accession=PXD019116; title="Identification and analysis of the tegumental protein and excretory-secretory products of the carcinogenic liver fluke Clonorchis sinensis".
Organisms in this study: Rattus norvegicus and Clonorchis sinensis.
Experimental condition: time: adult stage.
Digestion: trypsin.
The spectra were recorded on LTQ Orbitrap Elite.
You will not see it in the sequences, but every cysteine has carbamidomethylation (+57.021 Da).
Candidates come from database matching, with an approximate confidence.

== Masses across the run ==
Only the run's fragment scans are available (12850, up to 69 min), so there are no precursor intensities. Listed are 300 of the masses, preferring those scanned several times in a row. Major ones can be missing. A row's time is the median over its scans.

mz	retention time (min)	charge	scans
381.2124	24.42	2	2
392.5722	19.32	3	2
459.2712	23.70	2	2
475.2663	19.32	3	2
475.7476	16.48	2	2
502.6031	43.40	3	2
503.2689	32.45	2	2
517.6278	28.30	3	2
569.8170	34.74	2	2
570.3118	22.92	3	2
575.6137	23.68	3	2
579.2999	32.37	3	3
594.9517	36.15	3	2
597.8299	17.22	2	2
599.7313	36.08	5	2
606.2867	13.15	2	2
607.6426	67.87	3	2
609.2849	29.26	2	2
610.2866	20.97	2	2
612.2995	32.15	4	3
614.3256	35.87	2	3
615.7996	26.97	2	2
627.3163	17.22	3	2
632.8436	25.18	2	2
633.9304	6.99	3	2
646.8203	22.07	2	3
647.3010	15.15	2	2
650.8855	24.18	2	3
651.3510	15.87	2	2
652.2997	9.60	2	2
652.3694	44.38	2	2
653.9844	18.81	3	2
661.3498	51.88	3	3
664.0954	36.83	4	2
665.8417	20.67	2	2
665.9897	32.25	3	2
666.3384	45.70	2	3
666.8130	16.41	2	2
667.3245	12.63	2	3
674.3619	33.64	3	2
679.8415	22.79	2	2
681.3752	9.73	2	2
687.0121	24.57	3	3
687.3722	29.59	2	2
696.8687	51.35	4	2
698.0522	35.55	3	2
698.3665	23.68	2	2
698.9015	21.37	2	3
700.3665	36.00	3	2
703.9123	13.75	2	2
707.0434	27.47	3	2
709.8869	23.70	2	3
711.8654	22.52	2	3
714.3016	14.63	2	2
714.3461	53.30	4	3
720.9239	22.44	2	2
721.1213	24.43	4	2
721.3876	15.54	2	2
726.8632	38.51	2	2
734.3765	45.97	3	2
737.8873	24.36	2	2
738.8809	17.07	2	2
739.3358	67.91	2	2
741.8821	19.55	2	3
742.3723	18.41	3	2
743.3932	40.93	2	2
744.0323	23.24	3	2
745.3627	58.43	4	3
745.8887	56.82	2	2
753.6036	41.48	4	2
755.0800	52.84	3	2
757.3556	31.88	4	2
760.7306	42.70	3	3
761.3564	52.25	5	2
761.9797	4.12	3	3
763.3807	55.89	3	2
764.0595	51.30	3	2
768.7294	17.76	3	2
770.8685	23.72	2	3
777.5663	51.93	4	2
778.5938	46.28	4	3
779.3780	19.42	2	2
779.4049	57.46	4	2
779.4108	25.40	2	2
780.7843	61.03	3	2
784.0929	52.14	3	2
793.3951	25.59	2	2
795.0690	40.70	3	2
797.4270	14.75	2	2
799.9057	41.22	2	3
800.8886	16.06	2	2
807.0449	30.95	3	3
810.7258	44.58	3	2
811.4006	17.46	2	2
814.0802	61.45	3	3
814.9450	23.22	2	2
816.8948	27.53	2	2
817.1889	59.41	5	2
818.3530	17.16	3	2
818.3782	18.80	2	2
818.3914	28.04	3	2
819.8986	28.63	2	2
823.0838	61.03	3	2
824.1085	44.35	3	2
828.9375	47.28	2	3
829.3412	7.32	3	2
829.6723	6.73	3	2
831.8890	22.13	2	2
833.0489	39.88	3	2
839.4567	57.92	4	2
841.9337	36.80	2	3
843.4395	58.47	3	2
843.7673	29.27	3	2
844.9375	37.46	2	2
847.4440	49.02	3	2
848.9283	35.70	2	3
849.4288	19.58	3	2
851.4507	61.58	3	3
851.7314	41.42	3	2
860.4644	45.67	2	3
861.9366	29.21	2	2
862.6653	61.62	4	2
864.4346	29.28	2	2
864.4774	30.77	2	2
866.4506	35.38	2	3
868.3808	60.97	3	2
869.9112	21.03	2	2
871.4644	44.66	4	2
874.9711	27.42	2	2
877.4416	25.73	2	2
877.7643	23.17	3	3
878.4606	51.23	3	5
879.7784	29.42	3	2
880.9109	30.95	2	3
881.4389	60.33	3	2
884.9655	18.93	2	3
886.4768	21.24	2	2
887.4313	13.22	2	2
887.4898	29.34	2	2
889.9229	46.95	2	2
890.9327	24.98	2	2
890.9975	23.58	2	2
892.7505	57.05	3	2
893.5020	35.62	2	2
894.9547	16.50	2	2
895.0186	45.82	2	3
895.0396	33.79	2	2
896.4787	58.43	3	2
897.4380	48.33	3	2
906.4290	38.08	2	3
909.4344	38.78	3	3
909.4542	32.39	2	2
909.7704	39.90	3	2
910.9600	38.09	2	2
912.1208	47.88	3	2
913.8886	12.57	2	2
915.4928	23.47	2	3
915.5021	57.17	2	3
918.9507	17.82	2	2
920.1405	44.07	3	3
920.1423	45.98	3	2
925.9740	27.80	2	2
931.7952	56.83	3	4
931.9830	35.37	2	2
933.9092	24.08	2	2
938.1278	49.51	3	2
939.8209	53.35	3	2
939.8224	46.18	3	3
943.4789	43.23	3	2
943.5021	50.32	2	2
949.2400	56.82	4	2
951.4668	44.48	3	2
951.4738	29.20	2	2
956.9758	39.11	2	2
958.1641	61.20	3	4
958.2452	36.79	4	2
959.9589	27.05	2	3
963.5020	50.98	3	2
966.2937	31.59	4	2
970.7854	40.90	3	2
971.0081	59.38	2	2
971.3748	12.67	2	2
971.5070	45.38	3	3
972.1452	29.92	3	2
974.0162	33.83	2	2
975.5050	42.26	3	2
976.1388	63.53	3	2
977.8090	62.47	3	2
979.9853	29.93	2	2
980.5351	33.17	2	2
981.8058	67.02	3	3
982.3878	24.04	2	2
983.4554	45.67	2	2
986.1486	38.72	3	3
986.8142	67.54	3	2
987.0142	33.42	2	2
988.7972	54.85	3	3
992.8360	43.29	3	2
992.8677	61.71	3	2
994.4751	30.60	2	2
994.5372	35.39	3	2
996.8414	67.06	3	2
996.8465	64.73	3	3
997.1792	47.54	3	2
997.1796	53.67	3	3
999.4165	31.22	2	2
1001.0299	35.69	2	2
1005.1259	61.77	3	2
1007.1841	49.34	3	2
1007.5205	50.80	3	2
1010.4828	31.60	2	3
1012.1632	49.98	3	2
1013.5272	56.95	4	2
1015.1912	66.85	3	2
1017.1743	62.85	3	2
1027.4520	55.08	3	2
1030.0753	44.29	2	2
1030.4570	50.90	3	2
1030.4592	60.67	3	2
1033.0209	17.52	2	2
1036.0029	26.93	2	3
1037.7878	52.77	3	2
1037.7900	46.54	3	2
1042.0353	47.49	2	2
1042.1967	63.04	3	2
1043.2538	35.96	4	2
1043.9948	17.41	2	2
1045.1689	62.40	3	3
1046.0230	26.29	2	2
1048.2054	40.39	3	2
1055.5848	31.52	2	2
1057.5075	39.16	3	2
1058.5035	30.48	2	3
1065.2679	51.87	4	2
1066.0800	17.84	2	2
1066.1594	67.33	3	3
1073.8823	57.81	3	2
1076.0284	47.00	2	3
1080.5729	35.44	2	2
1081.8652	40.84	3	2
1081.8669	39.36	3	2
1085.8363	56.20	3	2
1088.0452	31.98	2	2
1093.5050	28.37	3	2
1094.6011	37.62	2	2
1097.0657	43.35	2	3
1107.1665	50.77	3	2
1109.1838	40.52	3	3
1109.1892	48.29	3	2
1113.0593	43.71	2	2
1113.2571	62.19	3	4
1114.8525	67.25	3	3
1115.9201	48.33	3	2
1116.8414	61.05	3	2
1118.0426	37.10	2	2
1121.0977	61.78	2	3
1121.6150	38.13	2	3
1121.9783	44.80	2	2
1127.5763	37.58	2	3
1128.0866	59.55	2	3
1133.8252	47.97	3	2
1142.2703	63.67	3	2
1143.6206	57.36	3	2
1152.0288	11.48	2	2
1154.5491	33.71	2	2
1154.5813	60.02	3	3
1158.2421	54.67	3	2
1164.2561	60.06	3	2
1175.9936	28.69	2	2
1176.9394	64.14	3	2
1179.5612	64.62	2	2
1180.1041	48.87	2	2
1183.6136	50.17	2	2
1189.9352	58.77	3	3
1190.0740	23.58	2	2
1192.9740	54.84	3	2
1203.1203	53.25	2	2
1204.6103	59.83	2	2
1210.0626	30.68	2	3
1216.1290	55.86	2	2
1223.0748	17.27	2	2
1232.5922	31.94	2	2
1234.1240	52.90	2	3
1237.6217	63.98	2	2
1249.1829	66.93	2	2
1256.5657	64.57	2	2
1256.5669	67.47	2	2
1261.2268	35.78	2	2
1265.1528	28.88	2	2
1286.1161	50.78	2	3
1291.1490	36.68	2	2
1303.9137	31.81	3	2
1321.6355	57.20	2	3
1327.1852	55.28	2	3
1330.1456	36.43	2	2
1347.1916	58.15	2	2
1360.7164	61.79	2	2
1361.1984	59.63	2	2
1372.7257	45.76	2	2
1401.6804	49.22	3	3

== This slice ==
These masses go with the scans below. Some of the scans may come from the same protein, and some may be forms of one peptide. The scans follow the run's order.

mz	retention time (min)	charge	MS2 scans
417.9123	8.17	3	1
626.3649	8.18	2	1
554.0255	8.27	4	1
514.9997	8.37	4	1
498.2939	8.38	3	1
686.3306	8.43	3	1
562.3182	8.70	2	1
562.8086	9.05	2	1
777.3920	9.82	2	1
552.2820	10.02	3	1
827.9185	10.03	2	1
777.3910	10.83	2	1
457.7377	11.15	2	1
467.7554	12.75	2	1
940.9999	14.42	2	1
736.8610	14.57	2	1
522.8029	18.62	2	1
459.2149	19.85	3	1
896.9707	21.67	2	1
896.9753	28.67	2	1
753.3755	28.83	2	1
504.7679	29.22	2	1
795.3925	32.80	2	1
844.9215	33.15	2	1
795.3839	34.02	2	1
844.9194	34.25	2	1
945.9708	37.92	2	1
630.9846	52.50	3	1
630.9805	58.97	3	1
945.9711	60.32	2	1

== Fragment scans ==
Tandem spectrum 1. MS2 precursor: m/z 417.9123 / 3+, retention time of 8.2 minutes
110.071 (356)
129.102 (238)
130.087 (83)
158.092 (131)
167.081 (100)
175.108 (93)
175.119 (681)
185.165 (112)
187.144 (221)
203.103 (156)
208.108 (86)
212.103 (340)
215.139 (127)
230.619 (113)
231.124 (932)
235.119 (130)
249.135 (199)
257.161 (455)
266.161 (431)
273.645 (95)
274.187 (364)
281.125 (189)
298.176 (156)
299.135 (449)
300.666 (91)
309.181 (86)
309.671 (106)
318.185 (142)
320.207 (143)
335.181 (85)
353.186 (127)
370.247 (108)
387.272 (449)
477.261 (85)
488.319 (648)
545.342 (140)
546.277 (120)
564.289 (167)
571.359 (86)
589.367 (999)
Annotated peaks:
y1	175.119
y2	274.187
y3	387.272
y4	488.319
y5	589.367
b2	266.161
b4	477.261
b5	564.289
y1-17	158.092
y2-17	257.161
y3-17	370.247
y5-18	571.359
b2-17	249.135
b4-17^2	230.619
b5-18	546.277
b5-18^2	273.645
int(TT-28)	175.108
int(TI-28)	187.144
int(TT)	203.103
int(PN)	212.103
int(TI)	215.139
int(HP)	235.119
int(PNS-18)	281.125
int(PNS)	299.135
imm H	110.071
Leading candidate: KHPNSVTTIVR [high]
Source protein: Fatty acid-binding protein type 3 (CSKR_203997, A0A8T1MT34)

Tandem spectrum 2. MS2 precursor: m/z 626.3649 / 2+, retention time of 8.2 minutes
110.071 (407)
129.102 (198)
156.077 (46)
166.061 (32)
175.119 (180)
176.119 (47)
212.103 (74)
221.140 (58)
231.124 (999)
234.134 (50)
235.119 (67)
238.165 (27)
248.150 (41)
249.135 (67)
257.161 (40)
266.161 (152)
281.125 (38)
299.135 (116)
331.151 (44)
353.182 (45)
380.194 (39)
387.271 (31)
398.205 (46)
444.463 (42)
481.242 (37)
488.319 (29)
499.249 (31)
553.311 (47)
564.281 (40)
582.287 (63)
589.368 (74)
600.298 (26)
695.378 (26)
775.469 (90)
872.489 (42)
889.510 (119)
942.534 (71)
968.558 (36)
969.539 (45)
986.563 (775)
The same neutral mass as scan 1, at another charge and at about the same time. Recurring here: that scan's b2, y1, y3, y4 and y5.
Annotated peaks:
y1	175.119
y3	387.271
y4	488.319
y5	589.368
y7	775.469
y8	889.510
y9	986.563
b2	266.161
y2-17	257.161
y8-17	872.489
y9-18	968.558
y9-17	969.539
y10-18^2	553.311
b2-18	248.150
b2-17	249.135
a2	238.165
int(PN)	212.103
int(HP)	235.119
int(PNS-18)	281.125
int(PNS)	299.135
int(PNSV)	398.205
int(PNSVT)	499.249
int(PNSVTT)	600.298
imm H	110.071
Leading candidate: KHPNSVTTIVR [high]
Source protein: Fatty acid-binding protein type 3 (CSKR_203997, A0A8T1MT34)

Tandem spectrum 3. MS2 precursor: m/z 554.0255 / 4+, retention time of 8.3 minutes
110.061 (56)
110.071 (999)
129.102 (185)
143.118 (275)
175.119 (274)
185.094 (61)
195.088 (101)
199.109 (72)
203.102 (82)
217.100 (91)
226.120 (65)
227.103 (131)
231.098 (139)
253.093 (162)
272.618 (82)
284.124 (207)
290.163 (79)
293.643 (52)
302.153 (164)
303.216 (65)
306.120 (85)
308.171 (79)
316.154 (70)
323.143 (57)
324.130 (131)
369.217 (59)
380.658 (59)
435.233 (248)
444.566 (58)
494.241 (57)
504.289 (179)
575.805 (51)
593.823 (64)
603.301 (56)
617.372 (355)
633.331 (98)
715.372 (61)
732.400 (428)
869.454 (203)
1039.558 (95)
Annotated peaks:
y1	175.119
y2	303.216
y4	504.289
y5	617.372
y6	732.400
y7	869.454
y7^2	435.233
y9	1039.558
y11^2	633.331
b3	308.171
b5	494.241
b6^2	316.154
y6-17	715.372
y10-18^2	575.805
b3-18	290.163
a2	143.118
int(SP)	185.094
int(HG)	195.088
int(PE-28)	199.109
int(TE-28)	203.102
int(PE)	227.103
int(TE)	231.098
int(HD)	253.093
int(PEG)	284.124
int(HGE-18)	306.120
int(HGE)	324.130
imm H	110.071
Leading candidate: GLHGEHTESPEGIHDISNKR [high]
Source protein: Taurocyamine kinase (CSKR_108684, A0A8T1MXP5)

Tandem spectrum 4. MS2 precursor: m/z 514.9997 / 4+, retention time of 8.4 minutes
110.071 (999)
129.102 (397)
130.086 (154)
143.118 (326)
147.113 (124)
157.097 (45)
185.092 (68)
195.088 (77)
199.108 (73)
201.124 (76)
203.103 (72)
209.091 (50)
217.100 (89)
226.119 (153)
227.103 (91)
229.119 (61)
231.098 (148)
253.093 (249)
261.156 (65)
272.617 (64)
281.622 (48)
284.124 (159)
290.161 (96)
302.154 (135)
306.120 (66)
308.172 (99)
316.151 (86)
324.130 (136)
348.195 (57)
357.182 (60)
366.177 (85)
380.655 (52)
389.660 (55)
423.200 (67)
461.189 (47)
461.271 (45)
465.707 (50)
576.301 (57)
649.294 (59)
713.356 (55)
Compared with scan 3, the neutral mass is about 156.10 Da lighter. Recurring here: that scan's b3 and b6^2. Moved by the same mass, divided by the ion's charge: that scan's y2 to 147.113 (y1 here), y5 to 461.271 (y4 here), y6 to 576.301 (y5 here), y7 to 713.356 (y6 here), y7^2 to 357.182 (y6^2 here).
Annotated peaks:
y1	147.113
y2	261.156
y4	461.271
y5	576.301
y6	713.356
y6^2	357.182
b3	308.172
b6^2	316.151
y1-18	129.102
y1-17	130.086
b3-18	290.161
b9-18^2	465.707
a2	143.118
int(SP-28)	157.097
int(SP)	185.092
int(HG)	195.088
int(PE-28)	199.108
int(IS)	201.124
int(TE-28)	203.103
int(PE-18)	209.091
int(PE)	227.103
int(DI)	229.119
int(TE)	231.098
int(HD)	253.093
int(PEG)	284.124
int(HGE-18)	306.120
int(HGE)	324.130
int(IHD)	366.177
int(GIHD)	423.200
int(HGEH)	461.189
int(PEGIHD)	649.294
imm H	110.071
Leading candidate: GLHGEHTESPEGIHDISNK [fairly high]
Source protein: Taurocyamine kinase (CSKR_108684, A0A8T1MXP5)

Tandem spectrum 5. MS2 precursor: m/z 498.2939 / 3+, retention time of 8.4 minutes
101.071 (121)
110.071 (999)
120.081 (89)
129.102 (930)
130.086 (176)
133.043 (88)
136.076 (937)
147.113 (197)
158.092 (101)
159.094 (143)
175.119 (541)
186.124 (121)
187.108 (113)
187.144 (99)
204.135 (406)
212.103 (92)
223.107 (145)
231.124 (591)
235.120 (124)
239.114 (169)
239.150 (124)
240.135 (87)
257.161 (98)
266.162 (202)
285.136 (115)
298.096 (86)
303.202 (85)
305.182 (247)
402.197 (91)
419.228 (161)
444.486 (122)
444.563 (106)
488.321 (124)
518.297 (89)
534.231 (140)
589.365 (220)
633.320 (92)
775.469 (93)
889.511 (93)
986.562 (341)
Relative to scan 2, this peptide measures about 241.14 Da heavier. Recurring here: scan 2's y1, y4, y5, y7, y8 and y9.
Annotated peaks:
y1	175.119
y4	488.321
y5	589.365
y7	775.469
y8	889.511
y9	986.562
y1-17	158.092
y2-17	257.161
int(NSVT)	402.197
imm Q	101.071
imm H	110.071
Leading candidate: IQKHPNSVTTIVR [high]
Source protein: Fatty acid-binding protein type 3 (CSKR_203997, A0A8T1MT34)

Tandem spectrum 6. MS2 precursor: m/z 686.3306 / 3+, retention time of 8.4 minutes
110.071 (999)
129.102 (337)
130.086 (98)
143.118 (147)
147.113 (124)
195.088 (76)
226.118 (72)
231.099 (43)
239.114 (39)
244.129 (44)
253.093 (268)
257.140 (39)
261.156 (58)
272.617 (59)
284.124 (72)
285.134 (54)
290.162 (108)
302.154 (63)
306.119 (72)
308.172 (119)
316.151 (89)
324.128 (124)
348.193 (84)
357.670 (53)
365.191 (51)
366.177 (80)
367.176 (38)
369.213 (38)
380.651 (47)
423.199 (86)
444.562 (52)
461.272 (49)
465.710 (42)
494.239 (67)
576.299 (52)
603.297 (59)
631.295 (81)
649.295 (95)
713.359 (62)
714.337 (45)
The same neutral mass as scan 4, in a different charge state and at about the same time. Shared peaks include scan 4's b3, b6^2, y1, y2, y4, y5 and y6.
Annotated peaks:
y1	147.113
y2	261.156
y4	461.272
y5	576.299
y6	713.359
b3	308.172
b4	365.191
b5	494.239
b6	631.295
b6^2	316.151
y1-18	129.102
y1-17	130.086
y2-17	244.129
b3-18	290.162
b7-18	714.337
b7-18^2	357.670
b9-18^2	465.710
a2	143.118
a6	603.297
int(HG)	195.088
int(TE)	231.099
int(HT)	239.114
int(HD)	253.093
int(PEG)	284.124
int(HGE-18)	306.119
int(HGE)	324.128
int(IHD)	366.177
int(GIHD)	423.199
int(PEGIHD)	649.295
imm H	110.071
Leading candidate: GLHGEHTESPEGIHDISNK [high]
Source protein: Taurocyamine kinase (CSKR_108684, A0A8T1MXP5)

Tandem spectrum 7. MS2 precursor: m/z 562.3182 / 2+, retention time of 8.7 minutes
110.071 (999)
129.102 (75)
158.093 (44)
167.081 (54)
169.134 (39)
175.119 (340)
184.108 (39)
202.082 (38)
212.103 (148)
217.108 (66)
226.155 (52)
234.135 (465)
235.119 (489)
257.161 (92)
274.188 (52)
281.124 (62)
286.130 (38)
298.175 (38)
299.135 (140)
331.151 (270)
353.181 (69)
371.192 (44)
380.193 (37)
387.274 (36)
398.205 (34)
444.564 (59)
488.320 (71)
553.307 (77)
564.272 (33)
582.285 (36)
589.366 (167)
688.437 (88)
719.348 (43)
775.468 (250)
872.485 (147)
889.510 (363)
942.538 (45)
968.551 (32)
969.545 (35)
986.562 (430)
Against scan 1, the neutral mass is about 128.09 Da lighter. Recurring here: that scan's y1, y2, y3, y4 and y5.
Annotated peaks:
y1	175.119
y2	274.188
y3	387.274
y4	488.320
y5	589.366
y6	688.437
y7	775.468
y8	889.510
y9	986.562
b2	235.119
y1-17	158.093
y2-17	257.161
y8-17	872.485
y9-18	968.551
y9-17	969.545
b2-18	217.108
b3-18	331.151
b7-18	719.348
precursor-18^2	553.307
int(PN-28)	184.108
int(NS)	202.082
int(PN)	212.103
int(PNS-18)	281.124
int(PNS)	299.135
int(PNSV)	398.205
imm H	110.071
Leading candidate: HPNSVTTIVR [high]
Source protein: Fatty acid-binding protein type 3 (CSKR_203997, A0A8T1MT34)

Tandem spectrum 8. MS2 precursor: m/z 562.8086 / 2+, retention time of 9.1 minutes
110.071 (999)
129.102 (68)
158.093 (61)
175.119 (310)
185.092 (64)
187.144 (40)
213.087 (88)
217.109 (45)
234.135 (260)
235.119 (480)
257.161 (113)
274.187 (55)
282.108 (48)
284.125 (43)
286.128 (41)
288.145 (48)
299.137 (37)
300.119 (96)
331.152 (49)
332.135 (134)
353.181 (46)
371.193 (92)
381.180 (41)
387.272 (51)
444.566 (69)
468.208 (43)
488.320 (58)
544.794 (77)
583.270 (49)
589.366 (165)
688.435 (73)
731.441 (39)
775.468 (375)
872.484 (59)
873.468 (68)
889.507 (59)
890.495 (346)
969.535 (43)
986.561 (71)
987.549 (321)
Relative to scan 7, the neutral mass is about 0.98 Da heavier. The peaks in common include scan 7's b2, y1, y2, y3, y4, y5, y6 and y7. Shifted by that mass: scan 7's y8 to 890.495, y9 to 987.549.
Annotated peaks:
y1	175.119
y2	274.187
y3	387.272
y4	488.320
y5	589.366
y6	688.435
y7	775.468
y8	890.495
y9	987.549
b2	235.119
y1-17	158.093
y2-17	257.161
y8-18	872.484
y8-17	873.468
y9-18	969.535
b2-18	217.109
b3-18	332.135
int(PN(+0.98)-28)	185.092
int(PN(+0.98))	213.087
int(PN(+0.98)S-18)	282.108
int(PN(+0.98)S)	300.119
imm H	110.071
Leading candidate: HPN(+0.98)SVTTIVR [high]
Source protein: Fatty acid-binding protein type 3 (CSKR_203997, A0A8T1MT34)

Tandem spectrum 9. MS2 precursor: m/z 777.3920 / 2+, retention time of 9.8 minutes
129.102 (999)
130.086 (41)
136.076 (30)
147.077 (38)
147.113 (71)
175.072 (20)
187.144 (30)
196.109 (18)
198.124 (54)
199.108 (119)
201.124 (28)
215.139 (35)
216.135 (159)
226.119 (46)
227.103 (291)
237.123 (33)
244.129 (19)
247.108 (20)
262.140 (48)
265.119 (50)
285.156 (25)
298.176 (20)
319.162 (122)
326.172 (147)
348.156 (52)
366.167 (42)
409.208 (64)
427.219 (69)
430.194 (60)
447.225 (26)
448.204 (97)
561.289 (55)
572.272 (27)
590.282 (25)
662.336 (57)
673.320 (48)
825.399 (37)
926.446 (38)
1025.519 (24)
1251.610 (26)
Annotated peaks:
y1	147.113
y2	262.140
y3	319.162
y4	448.204
y5	561.289
y6	662.336
y7	825.399
y8	926.446
y9	1025.519
y11	1251.610
b2	175.072
y1-18	129.102
y1-17	130.086
y2-18	244.129
y4-18	430.194
b3-18	285.156
a2	147.077
int(PEV)	326.172
int(TYT-18)	348.156
int(TYT)	366.167
int(PEVT)	427.219
int(PEVTY)	590.282
imm Y	136.076
Leading candidate: SSKPEVTYTIEGDK [high]
Source protein: Fatty acid-binding protein type 3 (CSKR_203997, A0A8T1MT34)

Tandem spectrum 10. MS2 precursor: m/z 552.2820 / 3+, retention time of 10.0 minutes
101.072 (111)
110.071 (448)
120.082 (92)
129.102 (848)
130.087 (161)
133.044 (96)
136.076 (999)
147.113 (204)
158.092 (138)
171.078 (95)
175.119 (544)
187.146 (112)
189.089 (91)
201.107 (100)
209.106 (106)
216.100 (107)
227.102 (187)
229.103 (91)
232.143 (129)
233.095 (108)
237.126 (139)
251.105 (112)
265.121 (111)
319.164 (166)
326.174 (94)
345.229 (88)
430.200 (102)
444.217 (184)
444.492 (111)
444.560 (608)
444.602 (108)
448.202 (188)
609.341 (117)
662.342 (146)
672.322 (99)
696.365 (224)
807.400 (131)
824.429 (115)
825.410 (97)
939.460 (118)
Relative to scan 9, the neutral mass is about 101.05 Da heavier. Recurring here: that scan's y1, y3, y4, y6 and y7.
Annotated peaks:
y1	147.113
y3	319.164
y4	448.202
y6	662.342
y7	825.410
b2	189.089
y1-18	129.102
y1-17	130.087
y4-18	430.200
y7-18	807.400
b2-18	171.078
int(PEV)	326.174
imm Y	136.076
Leading candidate: TSSKPEVTYTIEGDK [fairly high]
Source protein: Fatty acid-binding protein type 3 (CSKR_203997, A0A8T1MT34)

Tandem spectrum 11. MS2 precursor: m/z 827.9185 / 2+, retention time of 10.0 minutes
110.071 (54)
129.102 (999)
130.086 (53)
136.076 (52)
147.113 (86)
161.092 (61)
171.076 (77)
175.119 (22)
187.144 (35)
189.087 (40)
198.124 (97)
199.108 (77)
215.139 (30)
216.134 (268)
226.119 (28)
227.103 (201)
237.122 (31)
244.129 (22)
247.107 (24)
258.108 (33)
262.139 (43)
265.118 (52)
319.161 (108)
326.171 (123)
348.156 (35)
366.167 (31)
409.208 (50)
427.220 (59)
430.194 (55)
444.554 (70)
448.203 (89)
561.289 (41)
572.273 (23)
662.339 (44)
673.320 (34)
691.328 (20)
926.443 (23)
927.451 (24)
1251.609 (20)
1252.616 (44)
The same neutral mass as scan 10, in a different charge state and at about the same time. The peaks in common include that scan's b2, y1, y3, y4 and y6.
Annotated peaks:
y1	147.113
y2	262.139
y3	319.161
y4	448.203
y5	561.289
y6	662.339
y8	926.443
y11	1251.609
b2	189.087
y1-18	129.102
y1-17	130.086
y2-18	244.129
y4-18	430.194
b2-18	171.076
b3-18	258.108
a2	161.092
int(PEV)	326.171
int(TYT-18)	348.156
int(TYT)	366.167
int(PEVT)	427.220
int(PEVTYT)	691.328
imm Y	136.076
y8 13C	927.451
Leading candidate: TSSKPEVTYTIEGDK [high]
Source protein: Fatty acid-binding protein type 3 (CSKR_203997, A0A8T1MT34)

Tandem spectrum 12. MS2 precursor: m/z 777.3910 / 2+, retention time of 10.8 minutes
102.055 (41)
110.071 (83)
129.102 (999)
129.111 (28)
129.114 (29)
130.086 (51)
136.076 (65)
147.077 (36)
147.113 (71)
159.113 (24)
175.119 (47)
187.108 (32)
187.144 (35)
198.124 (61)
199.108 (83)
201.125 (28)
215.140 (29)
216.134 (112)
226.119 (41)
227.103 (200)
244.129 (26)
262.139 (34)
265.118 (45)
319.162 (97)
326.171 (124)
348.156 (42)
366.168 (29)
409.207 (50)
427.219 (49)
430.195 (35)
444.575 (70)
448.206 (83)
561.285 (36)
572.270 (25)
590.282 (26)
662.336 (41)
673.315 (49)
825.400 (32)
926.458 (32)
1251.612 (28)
Same precursor as scan 9. Shared peaks include that scan's y2, y3, y4, y5, y6, y7, y8 and y11.
Annotated peaks:
y1	147.113
y2	262.139
y3	319.162
y4	448.206
y5	561.285
y6	662.336
y7	825.400
y8	926.458
y11	1251.612
y1-18	129.102
y1-17	130.086
y2-18	244.129
y4-18	430.195
a2	147.077
int(PEV)	326.171
int(TYT-18)	348.156
int(TYT)	366.168
int(PEVT)	427.219
int(PEVTY)	590.282
imm E	102.055
imm Y	136.076
Leading candidate: SSKPEVTYTIEGDK [fairly high]; alternatively SKSPEVTYTIEGDK [very low]
Source protein: Fatty acid-binding protein type 3 (CSKR_203997, A0A8T1MT34)

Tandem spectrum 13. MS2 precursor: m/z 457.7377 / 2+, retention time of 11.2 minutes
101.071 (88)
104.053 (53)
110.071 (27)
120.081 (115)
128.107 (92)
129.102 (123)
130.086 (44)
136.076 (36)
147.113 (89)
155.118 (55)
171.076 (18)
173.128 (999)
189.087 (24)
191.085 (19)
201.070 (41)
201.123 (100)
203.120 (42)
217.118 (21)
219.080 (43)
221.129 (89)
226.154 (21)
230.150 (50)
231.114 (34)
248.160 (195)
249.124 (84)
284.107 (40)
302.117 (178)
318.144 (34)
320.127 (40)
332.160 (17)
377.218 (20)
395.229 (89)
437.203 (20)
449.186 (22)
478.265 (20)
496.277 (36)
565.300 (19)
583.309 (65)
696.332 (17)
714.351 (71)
Annotated peaks:
y1	147.113
y2	248.160
y3	395.229
y4	496.277
y5	583.309
y6	714.351
b2	201.123
b3	332.160
y1-18	129.102
y1-17	130.086
y2-18	230.150
y3-18	377.218
y4-18	478.265
y5-18	565.300
y6-18	696.332
a2	173.128
int(ST-18)	171.076
int(ST)	189.087
int(MS-28)	191.085
int(MS-18)	201.070
int(VM-28)	203.120
int(MS)	219.080
int(TF-28)	221.129
int(VM)	231.114
int(TF)	249.124
int(MST-18)	302.117
int(MST)	320.127
int(STFT)	437.203
imm M	104.053
imm F	120.081
Leading candidate: TVMSTFTK [high]
Source protein: Fatty acid-binding protein type 3 (CSKR_203997, A0A8T1MT34)

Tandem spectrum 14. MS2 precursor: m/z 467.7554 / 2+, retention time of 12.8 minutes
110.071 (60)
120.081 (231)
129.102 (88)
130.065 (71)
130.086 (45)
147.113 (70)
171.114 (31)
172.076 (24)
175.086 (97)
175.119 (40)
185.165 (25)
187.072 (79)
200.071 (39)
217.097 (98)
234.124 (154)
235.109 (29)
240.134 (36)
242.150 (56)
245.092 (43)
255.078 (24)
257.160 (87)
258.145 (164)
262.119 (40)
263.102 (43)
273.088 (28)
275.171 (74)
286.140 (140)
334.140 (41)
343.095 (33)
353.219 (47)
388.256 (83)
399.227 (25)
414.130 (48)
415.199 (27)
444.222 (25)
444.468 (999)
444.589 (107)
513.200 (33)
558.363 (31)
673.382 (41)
Annotated peaks:
y1	147.113
y2	275.171
y3	388.256
y5	558.363
y6	673.382
b2	262.119
y1-18	129.102
y1-17	130.086
y2-18	257.160
y2-17	258.145
b2-17	245.092
a2	234.124
int(DAV)	286.140
int(FDA)	334.140
int(DAVL)	399.227
imm F	120.081
Leading candidate: NFDAVLQK [high]
Source protein: Fatty acid-binding protein type 3 (CSKR_203997, A0A8T1MT34)

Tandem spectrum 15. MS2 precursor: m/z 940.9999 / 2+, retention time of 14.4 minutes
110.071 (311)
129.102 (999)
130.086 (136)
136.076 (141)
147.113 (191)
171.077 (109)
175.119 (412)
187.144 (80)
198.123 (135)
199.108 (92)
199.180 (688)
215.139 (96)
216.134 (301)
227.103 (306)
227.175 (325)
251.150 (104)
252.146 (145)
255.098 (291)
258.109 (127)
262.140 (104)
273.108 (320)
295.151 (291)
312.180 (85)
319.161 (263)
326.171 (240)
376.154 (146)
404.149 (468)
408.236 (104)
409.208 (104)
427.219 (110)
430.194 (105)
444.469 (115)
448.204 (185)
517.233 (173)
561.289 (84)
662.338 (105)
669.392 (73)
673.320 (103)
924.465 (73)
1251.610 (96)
Compared with scan 10, this peptide measures about 226.16 Da heavier. The peaks in common include that scan's y1, y3, y4 and y6.
Annotated peaks:
y1	147.113
y2	262.140
y3	319.161
y4	448.204
y5	561.289
y6	662.338
y11	1251.610
b2	227.175
y1-18	129.102
y1-17	130.086
y4-18	430.194
a2	199.180
int(PEV)	326.171
int(PEVT)	427.219
imm Y	136.076
Leading candidate: LITSSKPEVTYTIEGDK [high]
Source protein: Fatty acid-binding protein type 3 (CSKR_203997, A0A8T1MT34)

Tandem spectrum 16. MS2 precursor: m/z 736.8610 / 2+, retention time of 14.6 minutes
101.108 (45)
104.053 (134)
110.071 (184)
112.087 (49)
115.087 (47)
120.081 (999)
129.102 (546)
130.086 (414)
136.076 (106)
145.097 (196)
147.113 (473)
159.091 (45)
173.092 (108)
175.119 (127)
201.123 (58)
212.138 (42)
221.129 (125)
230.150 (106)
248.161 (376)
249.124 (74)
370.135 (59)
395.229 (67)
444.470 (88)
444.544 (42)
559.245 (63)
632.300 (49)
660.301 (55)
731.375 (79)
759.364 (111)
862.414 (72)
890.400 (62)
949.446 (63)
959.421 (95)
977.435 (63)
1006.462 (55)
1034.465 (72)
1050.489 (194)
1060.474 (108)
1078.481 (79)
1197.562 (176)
Compared with scan 13, this peptide measures about 558.25 Da heavier. The peaks in common include that scan's y1, y2 and y3. Shifted by that mass: scan 13's b2 to 759.364 (b7 here), b3 to 890.400 (b8 here).
Annotated peaks:
y1	147.113
y2	248.161
y3	395.229
b2	173.092
b5	559.245
b6	660.301
b7	759.364
b8	890.400
b9	977.435
b10	1078.481
y1-18	129.102
y1-17	130.086
y2-18	230.150
b9-18	959.421
b10-18	1060.474
a2	145.097
a6	632.300
a8	862.414
a9	949.446
a10	1050.489
int(TV)	201.123
int(TF-28)	221.129
int(TF)	249.124
imm K	101.108
imm M	104.053
imm R-17	112.087
imm F	120.081
Leading candidate: TADDRTVMSTFTK [high]
Source protein: Fatty acid-binding protein type 3 (CSKR_203997, A0A8T1MT34)

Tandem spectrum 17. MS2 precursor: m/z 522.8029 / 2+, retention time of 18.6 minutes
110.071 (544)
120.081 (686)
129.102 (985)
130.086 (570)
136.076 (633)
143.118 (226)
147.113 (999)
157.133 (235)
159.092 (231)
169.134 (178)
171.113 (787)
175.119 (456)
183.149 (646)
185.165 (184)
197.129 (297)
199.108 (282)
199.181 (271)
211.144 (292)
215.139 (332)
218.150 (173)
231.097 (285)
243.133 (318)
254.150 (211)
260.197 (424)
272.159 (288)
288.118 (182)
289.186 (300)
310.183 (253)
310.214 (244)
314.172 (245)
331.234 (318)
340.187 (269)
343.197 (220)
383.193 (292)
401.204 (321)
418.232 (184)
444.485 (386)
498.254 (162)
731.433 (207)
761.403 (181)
Annotated peaks:
y1	147.113
y2	218.150
y3	289.186
y4	418.232
y7	761.403
b2	171.113
y1-18	129.102
y1-17	130.086
y3-17	272.159
y4-17	401.204
a2	143.118
int(LEA)	314.172
Leading candidate: LGLTELEAAK [high]
Source protein: Taurocyamine kinase (CSKR_108684, A0A8T1MXP5)

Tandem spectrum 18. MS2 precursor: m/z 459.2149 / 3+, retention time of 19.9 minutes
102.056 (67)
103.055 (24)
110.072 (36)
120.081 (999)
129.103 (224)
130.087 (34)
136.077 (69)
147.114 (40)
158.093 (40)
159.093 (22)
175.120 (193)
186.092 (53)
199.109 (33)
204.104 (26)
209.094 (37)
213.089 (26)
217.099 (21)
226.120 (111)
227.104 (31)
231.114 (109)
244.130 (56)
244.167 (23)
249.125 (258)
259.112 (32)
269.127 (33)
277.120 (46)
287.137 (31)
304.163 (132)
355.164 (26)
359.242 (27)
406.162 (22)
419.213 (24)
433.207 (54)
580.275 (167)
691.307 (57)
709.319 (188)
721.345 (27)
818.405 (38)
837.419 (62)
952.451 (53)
Annotated peaks:
y1	175.120
y2	304.163
y3	433.207
y4	580.275
y5	709.319
y5^2	355.164
y6	837.419
y6^2	419.213
y7	952.451
b2	277.120
y1-17	158.093
y2-17	287.137
y5-18	691.307
b2-18	259.112
a2	249.125
int(DK)	244.130
int(EFE)	406.162
imm E	102.056
imm F	120.081
Leading candidate: FEFDKEFEER [high]
Source protein: Fatty acid-binding protein type 3 (CSKR_203997, A0A8T1MT34)

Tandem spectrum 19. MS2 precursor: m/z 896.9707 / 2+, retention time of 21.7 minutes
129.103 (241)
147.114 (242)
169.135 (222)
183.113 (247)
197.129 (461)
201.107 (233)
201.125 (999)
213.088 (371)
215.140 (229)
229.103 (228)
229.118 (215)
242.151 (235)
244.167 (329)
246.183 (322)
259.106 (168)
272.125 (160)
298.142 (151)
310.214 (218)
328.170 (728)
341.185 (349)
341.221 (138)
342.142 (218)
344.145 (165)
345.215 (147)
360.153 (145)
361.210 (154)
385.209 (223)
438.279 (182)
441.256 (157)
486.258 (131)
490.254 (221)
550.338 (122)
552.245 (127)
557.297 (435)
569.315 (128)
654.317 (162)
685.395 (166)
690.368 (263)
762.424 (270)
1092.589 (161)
Annotated peaks:
y1	147.114
y2	246.183
y3	361.210
y4	490.254
y6	690.368
y10	1092.589
b2	229.118
y1-18	129.103
b3-18	298.142
a2	201.125
int(SGN)	259.106
int(VED)	344.145
int(SGNT)	360.153
Leading candidate: EVSGNTLTSTITVEDVK [fairly high]
Source protein: Fatty acid-binding protein type 3 (CSKR_203997, A0A8T1MT34)

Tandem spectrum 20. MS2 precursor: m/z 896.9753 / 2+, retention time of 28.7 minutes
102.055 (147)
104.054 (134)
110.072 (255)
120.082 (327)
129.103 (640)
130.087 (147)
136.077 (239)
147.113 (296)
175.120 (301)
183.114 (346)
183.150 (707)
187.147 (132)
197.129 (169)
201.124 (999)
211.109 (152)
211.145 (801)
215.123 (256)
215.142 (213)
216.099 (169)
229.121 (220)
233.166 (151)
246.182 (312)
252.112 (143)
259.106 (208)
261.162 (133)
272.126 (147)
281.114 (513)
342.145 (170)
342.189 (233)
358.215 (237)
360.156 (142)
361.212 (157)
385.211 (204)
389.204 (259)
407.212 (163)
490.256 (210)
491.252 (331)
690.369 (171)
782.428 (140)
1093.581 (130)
Same precursor as scan 19, but 7 min later. Shared peaks include scan 19's b2, y1, y2, y3, y4 and y6.
Annotated peaks:
y1	147.113
y2	246.182
y3	361.212
y4	490.256
y6	690.369
b2	229.121
y1-18	129.103
y1-17	130.087
b2-18	211.109
a1	102.055
a2	201.124
int(SGN)	259.106
int(SGNT)	360.156
Leading candidate: EVSGNTLTSTITVEDVK [fairly high]
Source protein: Fatty acid-binding protein type 3 (CSKR_203997, A0A8T1MT34)

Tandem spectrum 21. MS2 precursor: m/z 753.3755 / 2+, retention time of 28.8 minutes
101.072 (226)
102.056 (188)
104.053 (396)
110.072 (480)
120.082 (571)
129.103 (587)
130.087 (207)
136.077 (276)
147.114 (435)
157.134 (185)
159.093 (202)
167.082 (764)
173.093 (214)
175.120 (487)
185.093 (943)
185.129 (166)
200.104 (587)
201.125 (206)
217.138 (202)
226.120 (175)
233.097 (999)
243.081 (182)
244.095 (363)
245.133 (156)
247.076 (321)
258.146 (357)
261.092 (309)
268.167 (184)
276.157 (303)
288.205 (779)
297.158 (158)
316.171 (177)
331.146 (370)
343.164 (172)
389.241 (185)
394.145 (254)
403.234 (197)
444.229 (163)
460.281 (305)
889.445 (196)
Annotated peaks:
y1	147.114
y2	276.157
y3	389.241
y4	460.281
b2	261.092
y1-18	129.103
y1-17	130.087
y2-18	258.146
b2-18	243.081
a1	102.056
a2	233.097
int(ADG)	244.095
int(MIA)	316.171
int(AQM)	331.146
int(ADGV)	343.164
int(AQMI)	444.229
imm Q	101.072
imm M	104.053
Leading candidate: EMADGVAQMIAIEK [fairly high]
Source protein: Taurocyamine kinase (CSKR_108684, A0A8T1MXP5)

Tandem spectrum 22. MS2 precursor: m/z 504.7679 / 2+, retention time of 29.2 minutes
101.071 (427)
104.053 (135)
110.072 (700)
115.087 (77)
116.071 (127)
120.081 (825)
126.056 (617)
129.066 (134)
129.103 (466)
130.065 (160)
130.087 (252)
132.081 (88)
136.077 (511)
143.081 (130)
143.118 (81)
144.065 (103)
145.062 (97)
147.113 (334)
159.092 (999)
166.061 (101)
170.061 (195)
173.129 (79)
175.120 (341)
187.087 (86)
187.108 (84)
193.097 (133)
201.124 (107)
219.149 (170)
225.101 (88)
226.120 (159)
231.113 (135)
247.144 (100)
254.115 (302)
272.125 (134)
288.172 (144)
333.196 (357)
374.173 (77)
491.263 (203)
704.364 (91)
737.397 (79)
Annotated peaks:
y1	147.113
y2	333.196
y4	491.263
y6	737.397
b1	144.065
b2	272.125
y1-18	129.103
y1-17	130.087
b2-18	254.115
a1	116.071
imm Q	101.071
imm F	120.081
imm W	159.092
Leading candidate: (+42.01)-TQFVGTWK [high]
Source protein: Fatty acid-binding protein type 3 (CSKR_203997, A0A8T1MT34)

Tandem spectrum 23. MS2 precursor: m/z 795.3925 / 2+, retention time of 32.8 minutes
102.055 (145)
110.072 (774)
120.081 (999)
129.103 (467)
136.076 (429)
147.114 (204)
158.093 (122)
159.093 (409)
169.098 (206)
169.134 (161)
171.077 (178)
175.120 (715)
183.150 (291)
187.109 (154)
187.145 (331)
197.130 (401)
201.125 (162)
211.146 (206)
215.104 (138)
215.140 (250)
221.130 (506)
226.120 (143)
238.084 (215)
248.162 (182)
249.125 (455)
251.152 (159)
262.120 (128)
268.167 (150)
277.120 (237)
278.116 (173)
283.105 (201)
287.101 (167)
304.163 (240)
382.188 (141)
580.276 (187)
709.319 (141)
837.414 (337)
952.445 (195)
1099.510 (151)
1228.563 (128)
Relative to scan 18, this peptide measures about 214.15 Da heavier. Recurring here: scan 18's y1, y2, y4, y5, y6 and y7.
Annotated peaks:
y1	175.120
y2	304.163
y4	580.276
y5	709.319
y6	837.414
y7	952.445
y8	1099.510
y9	1228.563
b2	215.140
y1-17	158.093
b2-18	197.130
a2	187.145
imm E	102.055
imm F	120.081
Leading candidate: ITFEFDKEFEER [high]
Source protein: Fatty acid-binding protein type 3 (CSKR_203997, A0A8T1MT34)

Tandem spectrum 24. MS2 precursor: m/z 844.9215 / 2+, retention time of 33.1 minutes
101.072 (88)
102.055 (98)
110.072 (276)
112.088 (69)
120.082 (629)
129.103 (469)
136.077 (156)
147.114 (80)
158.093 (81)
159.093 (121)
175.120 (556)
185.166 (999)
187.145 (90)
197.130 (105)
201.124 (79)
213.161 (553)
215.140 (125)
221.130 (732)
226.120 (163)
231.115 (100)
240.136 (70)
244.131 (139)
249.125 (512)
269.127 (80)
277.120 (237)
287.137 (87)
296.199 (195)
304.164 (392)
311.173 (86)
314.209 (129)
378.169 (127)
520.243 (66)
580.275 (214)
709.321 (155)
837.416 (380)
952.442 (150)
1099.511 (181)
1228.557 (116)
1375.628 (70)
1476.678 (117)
Relative to scan 23, the neutral mass is about 99.06 Da heavier. Shared peaks include scan 23's y1, y2, y4, y5, y6, y7, y8 and y9.
Annotated peaks:
y1	175.120
y2	304.164
y4	580.275
y5	709.321
y6	837.416
y7	952.442
y8	1099.511
y9	1228.557
y10	1375.628
y11	1476.678
b2	213.161
b3	314.209
y1-17	158.093
y2-17	287.137
b3-18	296.199
a2	185.166
int(IT-28)	187.145
int(IT-18)	197.130
int(IT)	215.140
int(TF-28)	221.130
int(TF-18)	231.115
int(DK)	244.131
int(TF)	249.125
int(FE)	277.120
int(TFE)	378.169
int(EFDK)	520.243
imm E	102.055
imm R-17	112.088
imm F	120.082
Leading candidate: VITFEFDKEFEER [high]
Source protein: Fatty acid-binding protein type 3 (CSKR_203997, A0A8T1MT34)

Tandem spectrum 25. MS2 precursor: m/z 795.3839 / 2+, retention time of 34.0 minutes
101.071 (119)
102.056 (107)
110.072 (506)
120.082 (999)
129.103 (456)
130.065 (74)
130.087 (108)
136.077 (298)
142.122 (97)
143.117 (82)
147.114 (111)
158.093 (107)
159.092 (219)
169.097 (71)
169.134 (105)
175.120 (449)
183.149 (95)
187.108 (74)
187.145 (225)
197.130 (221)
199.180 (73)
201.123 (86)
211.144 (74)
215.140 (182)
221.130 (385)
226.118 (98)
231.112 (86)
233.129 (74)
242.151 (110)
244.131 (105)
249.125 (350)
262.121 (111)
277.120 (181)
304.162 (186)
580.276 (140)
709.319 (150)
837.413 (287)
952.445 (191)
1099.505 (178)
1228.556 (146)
The same precursor as scan 23. Recurring here: that scan's y1, y2, y4, y5, y6, y7, y8 and y9.
Annotated peaks:
y1	175.120
y2	304.162
y4	580.276
y5	709.319
y6	837.413
y7	952.445
y8	1099.505
y9	1228.556
b2	215.140
y1-17	158.093
b2-18	197.130
a2	187.145
int(TF-28)	221.130
int(TF-18)	231.112
int(DK)	244.131
int(TF)	249.125
int(FE)	277.120
imm E	102.056
imm F	120.082
Leading candidate: ITFEFDKEFEER [high]
Source protein: Fatty acid-binding protein type 3 (CSKR_203997, A0A8T1MT34)

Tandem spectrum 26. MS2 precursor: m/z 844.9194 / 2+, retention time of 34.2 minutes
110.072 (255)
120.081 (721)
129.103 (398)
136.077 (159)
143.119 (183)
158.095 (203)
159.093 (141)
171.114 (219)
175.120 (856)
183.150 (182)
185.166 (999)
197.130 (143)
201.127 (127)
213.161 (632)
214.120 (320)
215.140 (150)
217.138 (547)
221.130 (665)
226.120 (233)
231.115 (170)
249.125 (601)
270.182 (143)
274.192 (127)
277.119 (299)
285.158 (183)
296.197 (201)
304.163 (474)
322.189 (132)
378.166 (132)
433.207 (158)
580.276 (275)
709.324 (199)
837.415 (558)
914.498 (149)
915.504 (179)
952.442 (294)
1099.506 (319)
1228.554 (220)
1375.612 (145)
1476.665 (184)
Same precursor as scan 24. Recurring here: that scan's y4, y5, y6, y7, y8, y9, y10 and y11.
Annotated peaks:
y1	175.120
y2	304.163
y3	433.207
y4	580.276
y5	709.324
y6	837.415
y7	952.442
y8	1099.506
y9	1228.554
y10	1375.612
y11	1476.665
b2	213.161
y1-17	158.095
b3-18	296.197
a2	185.166
int(IT-18)	197.130
int(IT)	215.140
int(TF-28)	221.130
int(TF-18)	231.115
int(TF)	249.125
int(FE)	277.119
int(TFE)	378.166
imm F	120.081
Leading candidate: VITFEFDKEFEER [high]
Source protein: Fatty acid-binding protein type 3 (CSKR_203997, A0A8T1MT34)

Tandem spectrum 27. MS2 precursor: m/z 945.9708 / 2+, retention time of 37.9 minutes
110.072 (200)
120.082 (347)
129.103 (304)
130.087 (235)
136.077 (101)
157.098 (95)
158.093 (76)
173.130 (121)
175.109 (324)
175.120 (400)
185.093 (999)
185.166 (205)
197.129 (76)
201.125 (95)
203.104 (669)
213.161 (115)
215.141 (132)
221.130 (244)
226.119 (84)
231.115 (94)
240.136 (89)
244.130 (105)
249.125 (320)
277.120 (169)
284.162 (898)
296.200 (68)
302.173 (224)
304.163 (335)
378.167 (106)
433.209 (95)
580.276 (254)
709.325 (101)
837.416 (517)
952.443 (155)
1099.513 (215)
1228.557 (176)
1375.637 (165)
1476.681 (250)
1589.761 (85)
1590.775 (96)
Compared with scan 24, the neutral mass is about 202.10 Da heavier. The peaks in common include that scan's y4, y5, y6, y7, y8, y9, y10 and y11.
Annotated peaks:
y1	175.120
y2	304.163
y3	433.209
y4	580.276
y5	709.325
y6	837.416
y7	952.443
y8	1099.513
y9	1228.557
y10	1375.637
y11	1476.681
y12	1589.761
b2	203.104
b3	302.173
y1-17	158.093
b2-18	185.093
b3-18	284.162
a2	175.109
int(TV-28)	173.130
int(VI-28)	185.166
int(IT-18)	197.129
int(TV)	201.125
int(VI)	213.161
int(IT)	215.141
int(TF-28)	221.130
int(TF-18)	231.115
int(DK)	244.130
int(TF)	249.125
int(FE)	277.120
int(TFE)	378.167
imm F	120.082
y12 13C	1590.775
Leading candidate: TTVITFEFDKEFEER [high]
Source protein: Fatty acid-binding protein type 3 (CSKR_203997, A0A8T1MT34)

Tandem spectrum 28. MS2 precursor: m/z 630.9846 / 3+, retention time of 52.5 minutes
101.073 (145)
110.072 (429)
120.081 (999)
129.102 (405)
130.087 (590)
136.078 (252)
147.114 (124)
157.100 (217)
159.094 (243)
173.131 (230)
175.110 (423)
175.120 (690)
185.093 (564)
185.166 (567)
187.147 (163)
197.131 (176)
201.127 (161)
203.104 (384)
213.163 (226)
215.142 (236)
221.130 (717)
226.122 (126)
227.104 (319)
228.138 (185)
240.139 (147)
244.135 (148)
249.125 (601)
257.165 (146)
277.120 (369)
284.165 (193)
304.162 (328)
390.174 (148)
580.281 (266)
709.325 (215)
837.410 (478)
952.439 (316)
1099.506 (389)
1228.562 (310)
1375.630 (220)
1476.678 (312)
Same neutral mass as scan 27, at another charge, but 15 min later. The peaks in common include scan 27's y4, y5, y6, y7, y8, y9, y10 and y11.
Annotated peaks:
y1	175.120
y2	304.162
y4	580.281
y5	709.325
y6	837.410
y7	952.439
y8	1099.506
y9	1228.562
y10	1375.630
y11	1476.678
b2	203.104
b2-18	185.093
b3-18	284.165
a2	175.110
int(TV-28)	173.131
int(VI-28)	185.166
int(IT-28)	187.147
int(IT-18)	197.131
int(TV)	201.127
int(VI)	213.163
int(IT)	215.142
int(TF-28)	221.130
int(TF)	249.125
int(FE)	277.120
imm F	120.081
Leading candidate: TTVITFEFDKEFEER [high]
Source protein: Fatty acid-binding protein type 3 (CSKR_203997, A0A8T1MT34)

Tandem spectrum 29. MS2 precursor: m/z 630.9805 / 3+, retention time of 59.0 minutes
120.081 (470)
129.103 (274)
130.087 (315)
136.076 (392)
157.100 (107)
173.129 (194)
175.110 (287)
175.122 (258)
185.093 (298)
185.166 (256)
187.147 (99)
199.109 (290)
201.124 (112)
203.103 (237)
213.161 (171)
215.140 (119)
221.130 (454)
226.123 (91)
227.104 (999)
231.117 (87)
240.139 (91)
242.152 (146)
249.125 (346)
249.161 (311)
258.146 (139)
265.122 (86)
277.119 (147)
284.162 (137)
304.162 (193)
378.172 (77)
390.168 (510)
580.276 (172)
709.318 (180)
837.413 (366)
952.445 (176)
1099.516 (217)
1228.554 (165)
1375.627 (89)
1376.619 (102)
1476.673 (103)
Same neutral mass as scan 27, in a different charge state, but 21 min later. Shared peaks include scan 27's y4, y5, y6, y7, y8, y9, y10 and y11.
Annotated peaks:
y1	175.122
y2	304.162
y4	580.276
y5	709.318
y6	837.413
y7	952.445
y8	1099.516
y9	1228.554
y10	1375.627
y11	1476.673
b2	203.103
b2-18	185.093
b3-18	284.162
a2	175.110
int(TFE)	378.172
imm F	120.081
y10 13C	1376.619
Leading candidate: TTVITFEFDKEFEER [high]
Source protein: Fatty acid-binding protein type 3 (CSKR_203997, A0A8T1MT34)

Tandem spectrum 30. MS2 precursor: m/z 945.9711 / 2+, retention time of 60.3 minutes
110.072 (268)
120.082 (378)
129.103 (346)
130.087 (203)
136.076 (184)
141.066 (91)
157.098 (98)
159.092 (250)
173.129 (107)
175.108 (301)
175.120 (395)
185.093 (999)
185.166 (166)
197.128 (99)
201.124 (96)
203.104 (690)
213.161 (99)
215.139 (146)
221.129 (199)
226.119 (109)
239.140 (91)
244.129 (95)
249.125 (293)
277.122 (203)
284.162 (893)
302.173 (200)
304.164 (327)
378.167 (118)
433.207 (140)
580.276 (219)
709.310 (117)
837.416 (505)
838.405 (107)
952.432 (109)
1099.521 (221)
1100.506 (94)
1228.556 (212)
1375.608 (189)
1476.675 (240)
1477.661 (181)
Same precursor as scan 27, but 22 min later. Shared peaks include scan 27's y1, y2, y3, y4, y6, y8, y9 and y11.
Annotated peaks:
y1	175.120
y2	304.164
y3	433.207
y4	580.276
y6	837.416
y8	1099.521
y9	1228.556
y11	1476.675
b2	203.104
b3	302.173
b2-18	185.093
b3-18	284.162
a2	175.108
int(TV-28)	173.129
int(VI-28)	185.166
int(IT-18)	197.128
int(TV)	201.124
int(VI)	213.161
int(IT)	215.139
int(TF-28)	221.129
int(DK)	244.129
int(TF)	249.125
int(FE)	277.122
int(TFE)	378.167
imm F	120.082
Leading candidate: TTVITFEFDKEFEER [high]
Source protein: Fatty acid-binding protein type 3 (CSKR_203997, A0A8T1MT34)

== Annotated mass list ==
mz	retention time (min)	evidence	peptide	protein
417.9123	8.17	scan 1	KHPNSVTTIVR	Fatty acid-binding protein type 3 (A0A8T1MT34)
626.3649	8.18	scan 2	KHPNSVTTIVR	Fatty acid-binding protein type 3 (A0A8T1MT34)
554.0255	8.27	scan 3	GLHGEHTESPEGIHDISNKR	Taurocyamine kinase (A0A8T1MXP5)
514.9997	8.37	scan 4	GLHGEHTESPEGIHDISNK	Taurocyamine kinase (A0A8T1MXP5)
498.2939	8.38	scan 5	IQKHPNSVTTIVR	Fatty acid-binding protein type 3 (A0A8T1MT34)
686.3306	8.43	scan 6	GLHGEHTESPEGIHDISNK	Taurocyamine kinase (A0A8T1MXP5)
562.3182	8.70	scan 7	HPNSVTTIVR	Fatty acid-binding protein type 3 (A0A8T1MT34)
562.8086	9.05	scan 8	HPN(+0.98)SVTTIVR	Fatty acid-binding protein type 3 (A0A8T1MT34)
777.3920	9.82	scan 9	SSKPEVTYTIEGDK	Fatty acid-binding protein type 3 (A0A8T1MT34)
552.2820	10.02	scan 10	TSSKPEVTYTIEGDK	Fatty acid-binding protein type 3 (A0A8T1MT34)
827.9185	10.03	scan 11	TSSKPEVTYTIEGDK	Fatty acid-binding protein type 3 (A0A8T1MT34)
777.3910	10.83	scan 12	SSKPEVTYTIEGDK	Fatty acid-binding protein type 3 (A0A8T1MT34)
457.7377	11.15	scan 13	TVMSTFTK	Fatty acid-binding protein type 3 (A0A8T1MT34)
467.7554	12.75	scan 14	NFDAVLQK	Fatty acid-binding protein type 3 (A0A8T1MT34)
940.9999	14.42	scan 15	LITSSKPEVTYTIEGDK	Fatty acid-binding protein type 3 (A0A8T1MT34)
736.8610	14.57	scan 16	TADDRTVMSTFTK	Fatty acid-binding protein type 3 (A0A8T1MT34)
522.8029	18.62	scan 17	LGLTELEAAK	Taurocyamine kinase (A0A8T1MXP5)
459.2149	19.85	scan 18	FEFDKEFEER	Fatty acid-binding protein type 3 (A0A8T1MT34)
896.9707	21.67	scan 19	EVSGNTLTSTITVEDVK	Fatty acid-binding protein type 3 (A0A8T1MT34)
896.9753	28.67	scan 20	EVSGNTLTSTITVEDVK	Fatty acid-binding protein type 3 (A0A8T1MT34)
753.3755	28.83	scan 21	EMADGVAQMIAIEK	Taurocyamine kinase (A0A8T1MXP5)
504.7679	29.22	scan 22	(+42.01)-TQFVGTWK	Fatty acid-binding protein type 3 (A0A8T1MT34)
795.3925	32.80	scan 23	ITFEFDKEFEER	Fatty acid-binding protein type 3 (A0A8T1MT34)
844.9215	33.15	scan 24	VITFEFDKEFEER	Fatty acid-binding protein type 3 (A0A8T1MT34)
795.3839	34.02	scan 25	ITFEFDKEFEER	Fatty acid-binding protein type 3 (A0A8T1MT34)
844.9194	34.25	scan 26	VITFEFDKEFEER	Fatty acid-binding protein type 3 (A0A8T1MT34)
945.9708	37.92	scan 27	TTVITFEFDKEFEER	Fatty acid-binding protein type 3 (A0A8T1MT34)
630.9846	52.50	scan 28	TTVITFEFDKEFEER	Fatty acid-binding protein type 3 (A0A8T1MT34)
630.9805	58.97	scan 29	TTVITFEFDKEFEER	Fatty acid-binding protein type 3 (A0A8T1MT34)
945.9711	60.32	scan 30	TTVITFEFDKEFEER	Fatty acid-binding protein type 3 (A0A8T1MT34)

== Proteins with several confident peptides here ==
- Scans 1, 2, 5, 7, 8, 9, 10, 11, 12, 13, 14, 15, 16, 18, 19, 20, 22, 23, 24, 25, 26, 27, 28, 29 and 30: 15 peptides of Fatty acid-binding protein type 3 (CSKR_203997, A0A8T1MT34). These scans cover residues 2-9, 15-22, 32-48, 59-86 and 95-124 of its 132 residues.
- Scans 3, 4, 6, 17 and 21: 4 peptides of Taurocyamine kinase (CSKR_108684, A0A8T1MXP5). These scans cover residues 670-689 and 691-714 of its 717 residues.